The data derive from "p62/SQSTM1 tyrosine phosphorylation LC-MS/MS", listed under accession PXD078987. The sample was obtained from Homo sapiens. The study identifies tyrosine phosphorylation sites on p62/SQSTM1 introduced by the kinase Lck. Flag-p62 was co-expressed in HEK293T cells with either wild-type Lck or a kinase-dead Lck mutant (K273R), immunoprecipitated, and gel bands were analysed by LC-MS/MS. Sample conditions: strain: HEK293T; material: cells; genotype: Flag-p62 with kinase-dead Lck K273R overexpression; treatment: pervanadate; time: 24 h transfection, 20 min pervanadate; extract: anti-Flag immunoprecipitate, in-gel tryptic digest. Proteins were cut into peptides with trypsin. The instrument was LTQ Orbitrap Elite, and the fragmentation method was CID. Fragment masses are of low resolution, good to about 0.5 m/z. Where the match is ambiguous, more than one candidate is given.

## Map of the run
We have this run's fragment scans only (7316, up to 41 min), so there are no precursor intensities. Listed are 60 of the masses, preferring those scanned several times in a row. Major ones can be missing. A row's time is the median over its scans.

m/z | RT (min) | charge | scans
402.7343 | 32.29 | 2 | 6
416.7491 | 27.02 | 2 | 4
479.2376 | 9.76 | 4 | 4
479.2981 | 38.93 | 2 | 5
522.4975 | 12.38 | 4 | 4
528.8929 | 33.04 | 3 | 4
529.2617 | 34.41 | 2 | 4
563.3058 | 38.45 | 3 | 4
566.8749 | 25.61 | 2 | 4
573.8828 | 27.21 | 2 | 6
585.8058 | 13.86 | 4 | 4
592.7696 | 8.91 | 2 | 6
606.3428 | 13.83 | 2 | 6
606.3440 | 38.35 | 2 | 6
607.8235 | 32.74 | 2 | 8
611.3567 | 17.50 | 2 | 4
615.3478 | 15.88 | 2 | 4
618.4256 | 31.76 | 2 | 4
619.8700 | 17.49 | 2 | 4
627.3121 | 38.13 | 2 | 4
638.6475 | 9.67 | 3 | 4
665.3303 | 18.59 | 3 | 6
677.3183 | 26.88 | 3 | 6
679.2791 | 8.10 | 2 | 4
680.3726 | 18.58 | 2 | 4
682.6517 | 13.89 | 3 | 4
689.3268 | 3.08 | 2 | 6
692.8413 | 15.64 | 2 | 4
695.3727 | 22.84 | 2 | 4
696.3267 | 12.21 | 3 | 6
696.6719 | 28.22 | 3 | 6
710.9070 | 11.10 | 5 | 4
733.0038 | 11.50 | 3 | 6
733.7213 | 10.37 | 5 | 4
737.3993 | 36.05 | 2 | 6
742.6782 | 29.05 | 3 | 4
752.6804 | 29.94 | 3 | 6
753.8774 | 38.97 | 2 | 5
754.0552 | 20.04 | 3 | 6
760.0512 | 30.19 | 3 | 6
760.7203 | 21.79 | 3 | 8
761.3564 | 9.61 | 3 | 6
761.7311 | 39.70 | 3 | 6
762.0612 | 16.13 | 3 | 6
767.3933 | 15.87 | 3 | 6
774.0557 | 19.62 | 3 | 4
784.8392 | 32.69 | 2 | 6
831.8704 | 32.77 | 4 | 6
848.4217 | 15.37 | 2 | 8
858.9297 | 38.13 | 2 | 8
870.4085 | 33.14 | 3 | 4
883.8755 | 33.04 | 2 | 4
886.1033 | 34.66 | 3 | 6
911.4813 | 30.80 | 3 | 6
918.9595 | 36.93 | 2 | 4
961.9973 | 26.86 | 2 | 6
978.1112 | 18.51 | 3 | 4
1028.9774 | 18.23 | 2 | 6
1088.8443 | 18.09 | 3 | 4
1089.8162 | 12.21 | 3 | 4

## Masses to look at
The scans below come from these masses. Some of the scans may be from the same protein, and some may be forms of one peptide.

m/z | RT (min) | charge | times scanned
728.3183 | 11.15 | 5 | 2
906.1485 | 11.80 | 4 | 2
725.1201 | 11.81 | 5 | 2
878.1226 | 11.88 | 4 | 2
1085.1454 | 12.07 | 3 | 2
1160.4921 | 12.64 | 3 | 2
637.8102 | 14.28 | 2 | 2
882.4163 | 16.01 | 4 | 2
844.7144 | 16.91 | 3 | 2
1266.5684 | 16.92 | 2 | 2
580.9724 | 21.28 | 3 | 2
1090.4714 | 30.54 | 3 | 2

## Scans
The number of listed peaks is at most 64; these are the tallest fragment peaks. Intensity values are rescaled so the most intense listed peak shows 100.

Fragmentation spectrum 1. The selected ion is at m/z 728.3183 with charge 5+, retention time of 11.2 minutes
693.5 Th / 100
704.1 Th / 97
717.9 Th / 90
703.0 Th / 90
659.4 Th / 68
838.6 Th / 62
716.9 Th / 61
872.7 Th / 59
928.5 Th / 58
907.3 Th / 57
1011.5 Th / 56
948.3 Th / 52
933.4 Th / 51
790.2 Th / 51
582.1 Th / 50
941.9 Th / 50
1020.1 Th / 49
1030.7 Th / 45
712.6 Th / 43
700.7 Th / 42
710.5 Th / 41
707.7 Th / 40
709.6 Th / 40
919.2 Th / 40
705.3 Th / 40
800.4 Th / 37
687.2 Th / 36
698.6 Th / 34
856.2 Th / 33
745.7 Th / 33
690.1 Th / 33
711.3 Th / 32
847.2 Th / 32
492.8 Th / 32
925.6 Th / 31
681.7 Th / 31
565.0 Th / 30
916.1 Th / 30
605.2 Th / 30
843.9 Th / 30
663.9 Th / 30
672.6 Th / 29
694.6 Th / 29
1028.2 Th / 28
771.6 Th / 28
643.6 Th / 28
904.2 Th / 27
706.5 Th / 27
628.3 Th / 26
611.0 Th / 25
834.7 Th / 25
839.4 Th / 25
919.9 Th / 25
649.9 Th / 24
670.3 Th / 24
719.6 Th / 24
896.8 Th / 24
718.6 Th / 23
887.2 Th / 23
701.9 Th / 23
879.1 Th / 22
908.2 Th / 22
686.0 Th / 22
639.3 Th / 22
Best hit: KIALESEGRPEEQM[Oxidation]ESDNC[Propionamide]SGGDDDWTHLSSK
Probability correct: 0.35
Source protein: Sequestosome-1 (SQSTM1, Q13501), if the peptide is right
Identified fragments: 672.6 (y6); 904.2 (y16^2+); 948.3 (y17^2+); 670.3 (b12^2+); 916.1 (b16^2+); 1030.7 (b18^2+)

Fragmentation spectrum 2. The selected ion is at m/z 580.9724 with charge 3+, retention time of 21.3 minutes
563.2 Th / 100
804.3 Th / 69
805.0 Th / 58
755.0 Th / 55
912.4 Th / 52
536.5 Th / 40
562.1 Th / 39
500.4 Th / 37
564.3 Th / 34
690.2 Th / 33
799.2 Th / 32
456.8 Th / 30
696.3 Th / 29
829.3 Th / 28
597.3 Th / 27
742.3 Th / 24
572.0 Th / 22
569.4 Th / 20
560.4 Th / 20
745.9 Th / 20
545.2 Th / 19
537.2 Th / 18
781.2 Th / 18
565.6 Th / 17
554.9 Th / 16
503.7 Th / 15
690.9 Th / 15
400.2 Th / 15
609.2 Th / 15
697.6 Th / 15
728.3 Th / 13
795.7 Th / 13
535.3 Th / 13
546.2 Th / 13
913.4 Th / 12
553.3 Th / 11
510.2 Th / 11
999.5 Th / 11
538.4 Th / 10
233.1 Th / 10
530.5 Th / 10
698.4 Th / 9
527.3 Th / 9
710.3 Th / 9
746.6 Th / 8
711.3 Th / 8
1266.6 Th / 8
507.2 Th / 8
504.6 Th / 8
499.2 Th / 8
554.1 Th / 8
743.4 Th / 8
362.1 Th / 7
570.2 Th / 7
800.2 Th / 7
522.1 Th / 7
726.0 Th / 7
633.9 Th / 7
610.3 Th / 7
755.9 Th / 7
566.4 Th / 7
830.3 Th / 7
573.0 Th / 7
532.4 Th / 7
Best hit: NVGESVAAALSPLGIEVD
Probability correct: 0.99
Source protein: Sequestosome-1 (SQSTM1, Q13501)
Identified fragments: 233.1 (y2); 362.1 (y3); 532.4 (y5); 742.3 (y7); 829.3 (y8); 728.3 (b8); 799.2 (b9); 912.4 (b10); 456.8 (b10^2+); 999.5 (b11); 500.4 (b11^2+); 1266.6 (b14); 633.9 (b14^2+); 690.2 (b15^2+); 755.0 (b16^2+); 804.3 (b17^2+); 710.3 (b8-18); 781.2 (b9-18); 745.9 (b16-18^2+); 400.2 (b4 or b9^2+); 743.4 (y7 M+1); 800.2 (b9 M+1); 830.3 (y8 M+1); 913.4 (b10 M+1)

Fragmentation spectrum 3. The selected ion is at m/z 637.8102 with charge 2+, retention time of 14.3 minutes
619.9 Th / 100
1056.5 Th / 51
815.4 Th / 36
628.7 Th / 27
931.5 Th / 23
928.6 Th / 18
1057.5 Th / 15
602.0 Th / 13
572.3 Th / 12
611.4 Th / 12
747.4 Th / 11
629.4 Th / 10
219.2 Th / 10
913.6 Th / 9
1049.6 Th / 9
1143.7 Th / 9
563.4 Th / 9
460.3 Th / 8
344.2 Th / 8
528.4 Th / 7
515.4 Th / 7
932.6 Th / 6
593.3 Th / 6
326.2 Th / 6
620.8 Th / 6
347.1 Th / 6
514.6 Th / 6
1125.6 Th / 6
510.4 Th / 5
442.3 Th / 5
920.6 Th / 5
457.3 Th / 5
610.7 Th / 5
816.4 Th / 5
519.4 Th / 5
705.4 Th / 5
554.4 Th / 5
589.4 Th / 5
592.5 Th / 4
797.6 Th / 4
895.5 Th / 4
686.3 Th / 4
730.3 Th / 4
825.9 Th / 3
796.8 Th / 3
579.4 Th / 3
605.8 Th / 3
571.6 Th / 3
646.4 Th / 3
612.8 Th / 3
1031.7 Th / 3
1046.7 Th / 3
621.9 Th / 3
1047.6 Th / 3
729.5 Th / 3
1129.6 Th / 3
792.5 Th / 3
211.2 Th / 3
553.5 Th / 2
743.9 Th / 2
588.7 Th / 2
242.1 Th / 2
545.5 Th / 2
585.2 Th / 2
Best hit: EVDPSTGELQSL
Probability correct: 0.99
Source protein: Sequestosome-1 (SQSTM1, Q13501)
Identified fragments: 219.2 (y2); 347.1 (y3); 460.3 (y4); 589.4 (y5); 646.4 (y6); 747.4 (y7); 931.5 (y9); 1046.7 (y10); 344.2 (b3); 528.4 (b5); 686.3 (b7); 815.4 (b8); 928.6 (b9); 1056.5 (b10); 1143.7 (b11); 442.3 (y4-18); 572.3 (y5-17); 729.5 (y7-18); 913.6 (y9-18); 211.2 (b2-18); 326.2 (b3-18); 510.4 (b5-18); 611.4 (b6-18); 1125.6 (b11-18); 628.7 (precursor-18^2+); 932.6 (y9 M+1); 1057.5 (b10 M+1)

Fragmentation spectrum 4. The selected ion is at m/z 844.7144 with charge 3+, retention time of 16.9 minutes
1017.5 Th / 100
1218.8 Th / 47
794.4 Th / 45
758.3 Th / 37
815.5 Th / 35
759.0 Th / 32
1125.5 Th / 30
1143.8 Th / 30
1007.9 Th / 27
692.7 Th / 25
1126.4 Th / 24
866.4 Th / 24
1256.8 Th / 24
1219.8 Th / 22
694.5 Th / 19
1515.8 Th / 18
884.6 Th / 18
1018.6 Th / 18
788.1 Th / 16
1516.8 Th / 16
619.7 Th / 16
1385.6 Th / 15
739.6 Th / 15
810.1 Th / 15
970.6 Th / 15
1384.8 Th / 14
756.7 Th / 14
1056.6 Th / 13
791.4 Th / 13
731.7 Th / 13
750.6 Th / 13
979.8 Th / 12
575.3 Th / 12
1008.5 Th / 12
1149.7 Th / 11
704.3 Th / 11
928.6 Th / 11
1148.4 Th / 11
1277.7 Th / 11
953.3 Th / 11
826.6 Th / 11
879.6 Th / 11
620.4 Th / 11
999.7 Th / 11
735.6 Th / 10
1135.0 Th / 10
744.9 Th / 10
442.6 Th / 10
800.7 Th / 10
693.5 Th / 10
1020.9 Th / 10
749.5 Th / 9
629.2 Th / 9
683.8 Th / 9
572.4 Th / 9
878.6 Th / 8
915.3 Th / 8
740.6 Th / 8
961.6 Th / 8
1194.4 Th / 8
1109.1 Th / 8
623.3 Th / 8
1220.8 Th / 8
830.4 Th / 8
Best hit: EVDPSTGELQSLQMPESEGPSSLD
Probability correct: 0.90
Source protein: Sequestosome-1 (SQSTM1, Q13501)
Identified fragments: 575.3 (y6); 704.3 (y7); 791.4 (y8); 1017.5 (y10); 815.5 (b8); 928.6 (b9); 1256.8 (b12); 1384.8 (b13); 1515.8 (b14); 758.3 (b14^2+); 915.3 (b17^2+); 979.8 (b18^2+); 749.5 (b14-18^2+); 970.6 (b18-18^2+); 629.2 (b12^2+ or b6); 1056.6 (b10 or b20^2+); 1143.8 (b11 or b22^2+); 1018.6 (y10 M+1); 1516.8 (b14 M+1)

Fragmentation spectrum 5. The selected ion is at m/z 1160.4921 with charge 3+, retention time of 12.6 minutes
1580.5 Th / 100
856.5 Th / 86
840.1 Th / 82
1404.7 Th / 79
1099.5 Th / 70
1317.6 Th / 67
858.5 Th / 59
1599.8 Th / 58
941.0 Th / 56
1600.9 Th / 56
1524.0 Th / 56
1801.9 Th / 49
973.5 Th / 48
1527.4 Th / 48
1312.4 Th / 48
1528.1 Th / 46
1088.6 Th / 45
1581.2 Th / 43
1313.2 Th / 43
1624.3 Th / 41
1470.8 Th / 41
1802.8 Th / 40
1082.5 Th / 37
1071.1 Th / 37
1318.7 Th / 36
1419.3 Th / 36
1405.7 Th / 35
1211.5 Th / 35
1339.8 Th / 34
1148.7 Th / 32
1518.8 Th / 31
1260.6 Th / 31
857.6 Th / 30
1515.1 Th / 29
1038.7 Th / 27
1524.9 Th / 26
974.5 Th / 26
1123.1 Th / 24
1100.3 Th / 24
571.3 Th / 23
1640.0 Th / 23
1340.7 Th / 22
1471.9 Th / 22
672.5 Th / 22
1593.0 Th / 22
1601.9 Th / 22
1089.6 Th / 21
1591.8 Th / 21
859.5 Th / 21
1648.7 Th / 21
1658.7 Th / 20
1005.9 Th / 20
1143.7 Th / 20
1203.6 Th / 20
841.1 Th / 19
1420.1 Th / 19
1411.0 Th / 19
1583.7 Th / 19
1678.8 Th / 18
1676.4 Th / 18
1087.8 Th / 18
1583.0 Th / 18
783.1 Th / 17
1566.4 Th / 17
Best hit: IALESEGRPEEQMESDNC[Carbamidomethyl]SGGDDDWTHLSSK
Probability correct: 0.99
Source protein: Sequestosome-1 (SQSTM1, Q13501)
Identified fragments: 571.3 (y5); 672.5 (y6); 858.5 (y7); 973.5 (y8); 1088.6 (y9); 1203.6 (y10); 1260.6 (y11); 1317.6 (y12); 1404.7 (y13); 783.1 (y14^2+); 1678.8 (y15); 840.1 (y15^2+); 941.0 (y17^2+); 1005.9 (y18^2+); 1071.1 (y19^2+); 1312.4 (y23^2+); 1419.3 (y25^2+); 1527.4 (y27^2+); 1591.8 (y28^2+); 1099.5 (y29^3+); 1123.1 (y30^3+); 856.5 (b8); 1339.8 (b12); 1470.8 (b13); 1599.8 (b14); 1801.9 (b16); 1038.7 (b18^2+); 1524.0 (b27^2+); 1580.5 (b28^2+); 857.6 (b8 M+1); 859.5 (y7 M+1); 974.5 (y8 M+1); 1089.6 (y9 M+1); 1318.7 (y12 M+1); 1340.7 (b12 M+1); 1405.7 (y13 M+1); 1471.9 (b13 M+1); 1600.9 (b14 M+1); 1802.8 (b16 M+1)

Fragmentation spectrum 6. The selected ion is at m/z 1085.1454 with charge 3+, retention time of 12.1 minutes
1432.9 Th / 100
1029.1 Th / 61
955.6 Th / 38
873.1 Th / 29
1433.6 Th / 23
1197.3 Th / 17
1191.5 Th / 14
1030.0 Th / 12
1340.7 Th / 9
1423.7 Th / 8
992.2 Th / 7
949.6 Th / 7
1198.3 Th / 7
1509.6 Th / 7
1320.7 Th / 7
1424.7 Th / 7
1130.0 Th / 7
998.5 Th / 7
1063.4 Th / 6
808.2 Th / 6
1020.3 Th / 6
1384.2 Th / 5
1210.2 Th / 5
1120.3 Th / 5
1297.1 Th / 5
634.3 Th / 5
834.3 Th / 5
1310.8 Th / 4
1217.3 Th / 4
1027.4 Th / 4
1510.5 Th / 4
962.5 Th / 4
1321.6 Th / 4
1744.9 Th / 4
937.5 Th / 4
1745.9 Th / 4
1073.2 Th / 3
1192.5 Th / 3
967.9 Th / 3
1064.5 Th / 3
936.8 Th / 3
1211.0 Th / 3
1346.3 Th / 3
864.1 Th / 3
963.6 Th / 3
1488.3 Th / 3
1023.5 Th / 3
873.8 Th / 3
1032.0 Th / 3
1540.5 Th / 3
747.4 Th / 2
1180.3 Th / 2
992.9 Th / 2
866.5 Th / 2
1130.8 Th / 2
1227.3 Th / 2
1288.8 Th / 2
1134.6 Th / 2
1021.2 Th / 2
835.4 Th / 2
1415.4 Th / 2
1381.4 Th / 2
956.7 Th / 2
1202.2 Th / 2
Best hit: SSSQPSSC[Propionamide]C[Carbamidomethyl]SDPSKPGGNVEGATQSLAEQMR
Probability correct: 0.90
Source protein: Sequestosome-1 (SQSTM1, Q13501)
Identified fragments: 634.3 (y5); 747.4 (y6); 834.3 (y7); 962.5 (y8); 1063.4 (y9); 1134.6 (y10); 1191.5 (y11); 1320.7 (y12); 1744.9 (y17); 873.1 (y17^2+); 1029.1 (y20^2+); 1130.0 (y22^2+); 1297.1 (y24^2+); 1340.7 (y25^2+); 1384.2 (y26^2+); 1432.9 (y27^2+); 955.6 (y27^3+); 1197.3 (b11); 1381.4 (b13); 1509.6 (b14); 1032.0 (b20^2+); 1180.3 (b11-17); 963.6 (y8 M+1); 1064.5 (y9 M+1); 1192.5 (y11 M+1); 1198.3 (b11 M+1); 1321.6 (y12 M+1); 1510.5 (b14 M+1); 1745.9 (y17 M+1)

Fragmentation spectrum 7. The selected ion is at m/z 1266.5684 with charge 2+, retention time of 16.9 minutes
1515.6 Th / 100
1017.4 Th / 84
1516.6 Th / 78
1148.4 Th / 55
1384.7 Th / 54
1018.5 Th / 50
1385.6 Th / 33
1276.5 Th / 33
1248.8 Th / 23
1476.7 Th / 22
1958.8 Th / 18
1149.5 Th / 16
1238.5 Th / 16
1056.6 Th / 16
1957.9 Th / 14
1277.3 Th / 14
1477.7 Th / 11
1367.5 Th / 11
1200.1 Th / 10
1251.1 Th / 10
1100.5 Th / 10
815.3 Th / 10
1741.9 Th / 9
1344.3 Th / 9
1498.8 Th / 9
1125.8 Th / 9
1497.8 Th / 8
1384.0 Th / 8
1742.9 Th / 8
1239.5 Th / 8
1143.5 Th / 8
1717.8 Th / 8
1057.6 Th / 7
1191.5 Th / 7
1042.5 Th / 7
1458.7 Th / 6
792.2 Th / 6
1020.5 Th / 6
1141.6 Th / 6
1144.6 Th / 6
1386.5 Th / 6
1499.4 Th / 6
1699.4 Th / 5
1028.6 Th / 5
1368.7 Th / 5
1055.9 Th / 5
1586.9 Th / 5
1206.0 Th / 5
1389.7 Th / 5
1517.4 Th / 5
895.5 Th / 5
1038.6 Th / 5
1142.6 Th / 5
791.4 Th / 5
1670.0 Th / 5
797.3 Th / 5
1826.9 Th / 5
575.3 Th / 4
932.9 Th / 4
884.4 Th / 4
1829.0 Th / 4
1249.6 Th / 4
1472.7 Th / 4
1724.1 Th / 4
The same neutral mass as scan 4, in a different charge state and at about the same time. The peaks in common include that scan's b8, b13, b14, y6, y8 and y10.
Best hit: EVDPSTGELQSLQMPESEGPSSLD
Probability correct: 0.90
Source protein: Sequestosome-1 (SQSTM1, Q13501)
Identified fragments: 575.3 (y6); 791.4 (y8); 1017.4 (y10); 1148.4 (y11); 1276.5 (y12); 1389.7 (y13); 1476.7 (y14); 1717.8 (y16); 815.3 (b8); 1056.6 (b10); 1143.5 (b11); 1384.7 (b13); 1515.6 (b14); 1741.9 (b16); 1957.9 (b18); 1458.7 (y14-18); 1586.9 (y15-18); 797.3 (b8-18); 1038.6 (b10-18); 1238.5 (b12-18); 1367.5 (b13-17); 1497.8 (b14-18); 1498.8 (b14-17); 1028.6 (a10); 1018.5 (y10 M+1); 1057.6 (b10 M+1); 1144.6 (b11 M+1); 1149.5 (y11 M+1); 1277.3 (y12 M+1); 1385.6 (b13 M+1); 1477.7 (y14 M+1); 1516.6 (b14 M+1); 1742.9 (b16 M+1); 1958.8 (b18 M+1)

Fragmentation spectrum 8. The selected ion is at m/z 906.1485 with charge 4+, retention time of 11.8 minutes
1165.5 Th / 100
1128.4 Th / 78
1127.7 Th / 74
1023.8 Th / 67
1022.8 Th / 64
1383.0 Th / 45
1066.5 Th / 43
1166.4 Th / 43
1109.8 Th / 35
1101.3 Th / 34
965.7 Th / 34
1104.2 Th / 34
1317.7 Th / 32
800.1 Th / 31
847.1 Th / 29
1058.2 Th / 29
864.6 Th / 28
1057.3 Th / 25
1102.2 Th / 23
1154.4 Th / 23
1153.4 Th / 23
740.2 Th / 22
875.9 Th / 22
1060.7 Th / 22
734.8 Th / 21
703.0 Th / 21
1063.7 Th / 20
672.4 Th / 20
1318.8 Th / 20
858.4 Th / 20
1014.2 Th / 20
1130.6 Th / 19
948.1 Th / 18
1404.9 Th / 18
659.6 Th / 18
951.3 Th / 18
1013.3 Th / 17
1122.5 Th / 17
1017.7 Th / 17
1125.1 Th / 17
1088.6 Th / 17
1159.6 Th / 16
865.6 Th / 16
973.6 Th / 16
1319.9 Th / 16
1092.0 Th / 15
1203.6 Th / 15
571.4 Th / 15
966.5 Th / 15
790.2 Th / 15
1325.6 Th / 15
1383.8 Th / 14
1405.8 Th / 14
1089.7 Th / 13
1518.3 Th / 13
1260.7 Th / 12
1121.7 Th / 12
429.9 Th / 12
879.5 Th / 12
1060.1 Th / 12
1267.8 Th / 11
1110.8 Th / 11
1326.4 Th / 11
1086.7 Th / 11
Relative to scan 5, this peptide measures about 142.11 Da heavier. Shared peaks include that scan's y5, y6, y7, y8, y9, y10, y11 and y12. Moved by the same mass, divided by the ion's charge: scan 5's b18^2+ to 1109.8 (b19^2+ here).
Best hit: KIALESEGRPEEQMESDNC[Propionamide]SGGDDDWTHLSSK
Probability correct: 0.70
Source protein: Sequestosome-1 (SQSTM1, Q13501), if the peptide is right
Identified fragments: 571.4 (y5); 672.4 (y6); 858.4 (y7); 429.9 (y7^2+); 973.6 (y8); 1088.6 (y9); 1203.6 (y10); 1260.7 (y11); 1317.7 (y12); 659.6 (y12^2+); 703.0 (y13^2+); 847.1 (y15^2+); 948.1 (y17^2+); 951.3 (y25^3+); 1066.5 (y28^3+); 1104.2 (y29^3+); 1127.7 (y30^3+); 1165.5 (y31^3+); 800.1 (b14^2+); 864.6 (b15^2+); 965.7 (b17^2+); 1022.8 (b18^2+); 1109.8 (b19^2+); 740.2 (b19^3+); 1267.8 (b23^2+); 1383.0 (b25^2+); 1101.3 (b29^3+); 1063.7 (b28^3+ or b10-18); 1153.4 (b20^2+ or b31-18^3+); 1089.7 (y9 M+1); 1318.8 (y12 M+1)

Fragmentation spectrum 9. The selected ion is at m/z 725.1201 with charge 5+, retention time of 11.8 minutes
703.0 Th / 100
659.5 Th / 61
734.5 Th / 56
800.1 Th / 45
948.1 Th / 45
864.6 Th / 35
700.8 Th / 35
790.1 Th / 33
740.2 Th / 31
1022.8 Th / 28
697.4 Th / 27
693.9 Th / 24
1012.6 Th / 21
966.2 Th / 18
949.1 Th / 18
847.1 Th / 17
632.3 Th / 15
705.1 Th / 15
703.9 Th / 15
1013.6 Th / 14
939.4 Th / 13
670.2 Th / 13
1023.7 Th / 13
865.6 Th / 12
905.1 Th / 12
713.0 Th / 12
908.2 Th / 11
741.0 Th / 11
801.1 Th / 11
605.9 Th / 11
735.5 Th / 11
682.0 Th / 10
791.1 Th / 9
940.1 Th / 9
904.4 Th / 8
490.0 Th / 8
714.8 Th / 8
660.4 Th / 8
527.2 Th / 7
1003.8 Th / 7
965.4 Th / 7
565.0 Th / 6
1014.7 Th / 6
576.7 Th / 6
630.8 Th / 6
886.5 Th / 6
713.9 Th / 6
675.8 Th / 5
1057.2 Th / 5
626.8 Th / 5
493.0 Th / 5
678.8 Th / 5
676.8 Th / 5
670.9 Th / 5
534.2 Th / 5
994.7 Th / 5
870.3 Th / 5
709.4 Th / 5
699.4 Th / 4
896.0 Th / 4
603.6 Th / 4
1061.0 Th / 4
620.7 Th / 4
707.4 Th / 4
Best hit: KIALESEGRPEEQMESDNC[Propionamide]SGGDDDWTHLSSK
Probability correct: 0.35
Source protein: Sequestosome-1 (SQSTM1, Q13501), if the peptide is right
Identified fragments: 659.5 (y12^2+); 703.0 (y13^2+); 790.1 (y14^2+); 847.1 (y15^2+); 904.4 (y16^2+); 948.1 (y17^2+); 1012.6 (y18^2+); 734.5 (b13^2+); 800.1 (b14^2+); 864.6 (b15^2+); 908.2 (b16^2+); 1022.8 (b18^2+); 740.2 (b19^3+); 605.9 (b11^2+ or b16^3+)

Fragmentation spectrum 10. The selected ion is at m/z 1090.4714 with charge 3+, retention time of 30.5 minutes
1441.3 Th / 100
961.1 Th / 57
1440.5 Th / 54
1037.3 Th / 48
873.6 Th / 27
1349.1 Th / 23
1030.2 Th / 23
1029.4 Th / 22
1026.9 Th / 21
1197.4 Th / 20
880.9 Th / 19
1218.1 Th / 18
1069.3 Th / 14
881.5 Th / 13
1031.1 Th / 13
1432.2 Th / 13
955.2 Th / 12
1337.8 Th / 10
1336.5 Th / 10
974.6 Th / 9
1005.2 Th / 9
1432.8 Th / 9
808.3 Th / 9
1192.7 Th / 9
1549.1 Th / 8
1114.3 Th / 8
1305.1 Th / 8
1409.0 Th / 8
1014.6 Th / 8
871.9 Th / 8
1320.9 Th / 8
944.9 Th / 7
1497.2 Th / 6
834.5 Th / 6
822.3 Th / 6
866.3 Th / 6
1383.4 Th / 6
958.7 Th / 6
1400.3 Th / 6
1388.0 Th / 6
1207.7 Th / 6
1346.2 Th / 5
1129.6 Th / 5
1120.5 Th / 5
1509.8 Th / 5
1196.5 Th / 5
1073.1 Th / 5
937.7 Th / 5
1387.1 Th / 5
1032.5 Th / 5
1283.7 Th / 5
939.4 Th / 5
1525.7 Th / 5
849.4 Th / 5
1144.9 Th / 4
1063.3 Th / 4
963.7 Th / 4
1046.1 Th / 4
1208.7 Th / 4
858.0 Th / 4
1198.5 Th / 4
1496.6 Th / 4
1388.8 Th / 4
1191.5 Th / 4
Best hit: SSSQPSSC[Propionamide]C[Carbamidomethyl]SDPSKP[Oxidation]GGNVEGATQSLAEQMR
Probability correct: 0.25
Also possible: SSSQPSSC[Propionamide]C[Carbamidomethyl]SDPSKPGGNVEGATQSLAEQM[Oxidation]R (prob. 0.10)
The site of the modification is ambiguous.
Source protein: Sequestosome-1 (SQSTM1, Q13501), if the peptide is right
Identified fragments under the best match: 834.5 (y7); 1191.5 (y11); 880.9 (y17^2+); 944.9 (y18^2+); 1037.3 (y20^2+); 1218.1 (y23^2+); 1305.1 (y24^2+); 1349.1 (y25^2+); 1440.5 (y27^2+); 961.1 (y27^3+); 1197.4 (b11); 1198.5 (b11 M+1)

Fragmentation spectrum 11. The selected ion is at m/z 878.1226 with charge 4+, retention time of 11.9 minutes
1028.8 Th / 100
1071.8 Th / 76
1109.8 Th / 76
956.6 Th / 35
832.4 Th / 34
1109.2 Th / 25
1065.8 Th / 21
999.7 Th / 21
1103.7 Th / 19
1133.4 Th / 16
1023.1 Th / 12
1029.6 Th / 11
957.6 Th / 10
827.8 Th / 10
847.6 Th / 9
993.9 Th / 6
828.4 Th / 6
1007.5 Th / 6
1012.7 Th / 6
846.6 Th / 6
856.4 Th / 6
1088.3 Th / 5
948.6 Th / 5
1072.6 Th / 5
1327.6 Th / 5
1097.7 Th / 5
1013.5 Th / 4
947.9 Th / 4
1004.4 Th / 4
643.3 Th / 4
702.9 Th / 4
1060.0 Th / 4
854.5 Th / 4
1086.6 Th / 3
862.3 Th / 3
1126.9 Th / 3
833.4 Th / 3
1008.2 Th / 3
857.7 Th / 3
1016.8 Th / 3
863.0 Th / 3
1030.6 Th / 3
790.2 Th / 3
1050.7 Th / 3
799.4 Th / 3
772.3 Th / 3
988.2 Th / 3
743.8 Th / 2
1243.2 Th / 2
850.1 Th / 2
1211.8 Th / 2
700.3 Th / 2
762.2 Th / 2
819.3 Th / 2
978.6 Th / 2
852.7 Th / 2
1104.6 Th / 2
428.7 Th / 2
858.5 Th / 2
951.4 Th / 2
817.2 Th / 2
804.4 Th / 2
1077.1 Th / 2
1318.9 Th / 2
Relative to scan 5, the neutral mass is about 30.01 Da heavier. Shared peaks include that scan's b8. Moved by the same mass, divided by the ion's charge: scan 5's y23^2+ to 1327.6, y29^3+ to 1109.2.
Best hit: IALESEGRPEEQM[Oxidation]ESDNC[Propionamide]SGGDDDWTHLSSK
Probability correct: 0.85
Source protein: Sequestosome-1 (SQSTM1, Q13501)
Identified fragments: 947.9 (y17^2+); 1327.6 (y23^2+); 956.6 (y25^3+); 999.7 (y26^3+); 1028.8 (y27^3+); 1071.8 (y28^3+); 1109.2 (y29^3+); 643.3 (b6); 700.3 (b7); 856.4 (b8)

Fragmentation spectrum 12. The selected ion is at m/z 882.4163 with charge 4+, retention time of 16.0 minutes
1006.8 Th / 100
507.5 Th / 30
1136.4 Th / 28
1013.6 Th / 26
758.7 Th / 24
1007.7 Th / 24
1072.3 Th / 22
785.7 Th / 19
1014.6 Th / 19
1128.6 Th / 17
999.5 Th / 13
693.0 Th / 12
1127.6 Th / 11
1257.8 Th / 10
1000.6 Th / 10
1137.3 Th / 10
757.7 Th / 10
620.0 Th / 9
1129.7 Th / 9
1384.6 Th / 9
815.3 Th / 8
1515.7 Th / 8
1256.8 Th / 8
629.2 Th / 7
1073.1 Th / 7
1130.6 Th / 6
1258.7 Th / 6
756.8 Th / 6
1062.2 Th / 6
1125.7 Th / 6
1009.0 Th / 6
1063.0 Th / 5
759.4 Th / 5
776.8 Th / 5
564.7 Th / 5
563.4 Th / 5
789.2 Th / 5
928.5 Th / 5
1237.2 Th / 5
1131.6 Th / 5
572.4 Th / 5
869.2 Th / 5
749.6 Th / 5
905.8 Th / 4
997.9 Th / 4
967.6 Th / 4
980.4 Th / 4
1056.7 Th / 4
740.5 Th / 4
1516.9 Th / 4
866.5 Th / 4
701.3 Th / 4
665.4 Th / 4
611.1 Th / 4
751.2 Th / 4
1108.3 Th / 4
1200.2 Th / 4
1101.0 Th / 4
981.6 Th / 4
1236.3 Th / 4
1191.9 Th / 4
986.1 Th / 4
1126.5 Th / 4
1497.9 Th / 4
Against scan 7, this peptide measures about 994.51 Da heavier. The peaks in common include that scan's b8, b13 and b14.
Best hit: EVDPSTGELQSLQMPESEGPSSLDPSQEGPTGLK
Probability correct: 0.90
Source protein: Sequestosome-1 (SQSTM1, Q13501)
Identified fragments: 572.4 (y6); 1013.6 (y10); 507.5 (y10^2+); 1128.6 (y11); 785.7 (y16^2+); 1006.8 (y20^2+); 1072.3 (y21^2+); 1136.4 (y22^2+); 1236.3 (y24^2+); 815.3 (b8); 928.5 (b9); 1384.6 (b13); 693.0 (b13^2+); 1515.7 (b14); 758.7 (b14^2+); 1200.2 (b23^2+); 1257.8 (b24^2+); 1014.6 (y10 M+1); 1129.7 (y11 M+1); 1516.9 (b14 M+1)

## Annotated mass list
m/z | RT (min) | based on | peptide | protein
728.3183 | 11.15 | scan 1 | KIALESEGRPEEQM[Oxidation]ESDNC[Propionamide]SGGDDDWTHLSSK (only a guess) | SQSTM1, if the peptide is right
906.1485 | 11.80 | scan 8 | KIALESEGRPEEQMESDNC[Propionamide]SGGDDDWTHLSSK (uncertain) | SQSTM1, if the peptide is right
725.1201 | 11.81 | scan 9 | KIALESEGRPEEQMESDNC[Propionamide]SGGDDDWTHLSSK (only a guess) | SQSTM1, if the peptide is right
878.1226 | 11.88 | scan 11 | IALESEGRPEEQM[Oxidation]ESDNC[Propionamide]SGGDDDWTHLSSK | SQSTM1
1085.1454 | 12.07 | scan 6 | SSSQPSSC[Propionamide]C[Carbamidomethyl]SDPSKPGGNVEGATQSLAEQMR | SQSTM1
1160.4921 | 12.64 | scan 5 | IALESEGRPEEQMESDNC[Carbamidomethyl]SGGDDDWTHLSSK | SQSTM1
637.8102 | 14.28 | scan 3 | EVDPSTGELQSL | SQSTM1
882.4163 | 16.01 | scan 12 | EVDPSTGELQSLQMPESEGPSSLDPSQEGPTGLK | SQSTM1
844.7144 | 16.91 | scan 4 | EVDPSTGELQSLQMPESEGPSSLD | SQSTM1
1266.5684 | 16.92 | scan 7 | EVDPSTGELQSLQMPESEGPSSLD | SQSTM1
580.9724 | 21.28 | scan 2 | NVGESVAAALSPLGIEVD | SQSTM1
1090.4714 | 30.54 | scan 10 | SSSQPSSC[Propionamide]C[Carbamidomethyl]SDPSKP[Oxidation]GGNVEGATQSLAEQMR (only a guess) | SQSTM1, if the peptide is right

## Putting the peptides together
- Scans 2, 3, 4, 5, 6, 7, 11 and 12: 6 peptides of Sequestosome-1 (SQSTM1, Q13501). These scans cover residues 239-256, 282-312 and 314-378 of its 440 residues. Scans 1, 8, 9 and 10 may belong here too.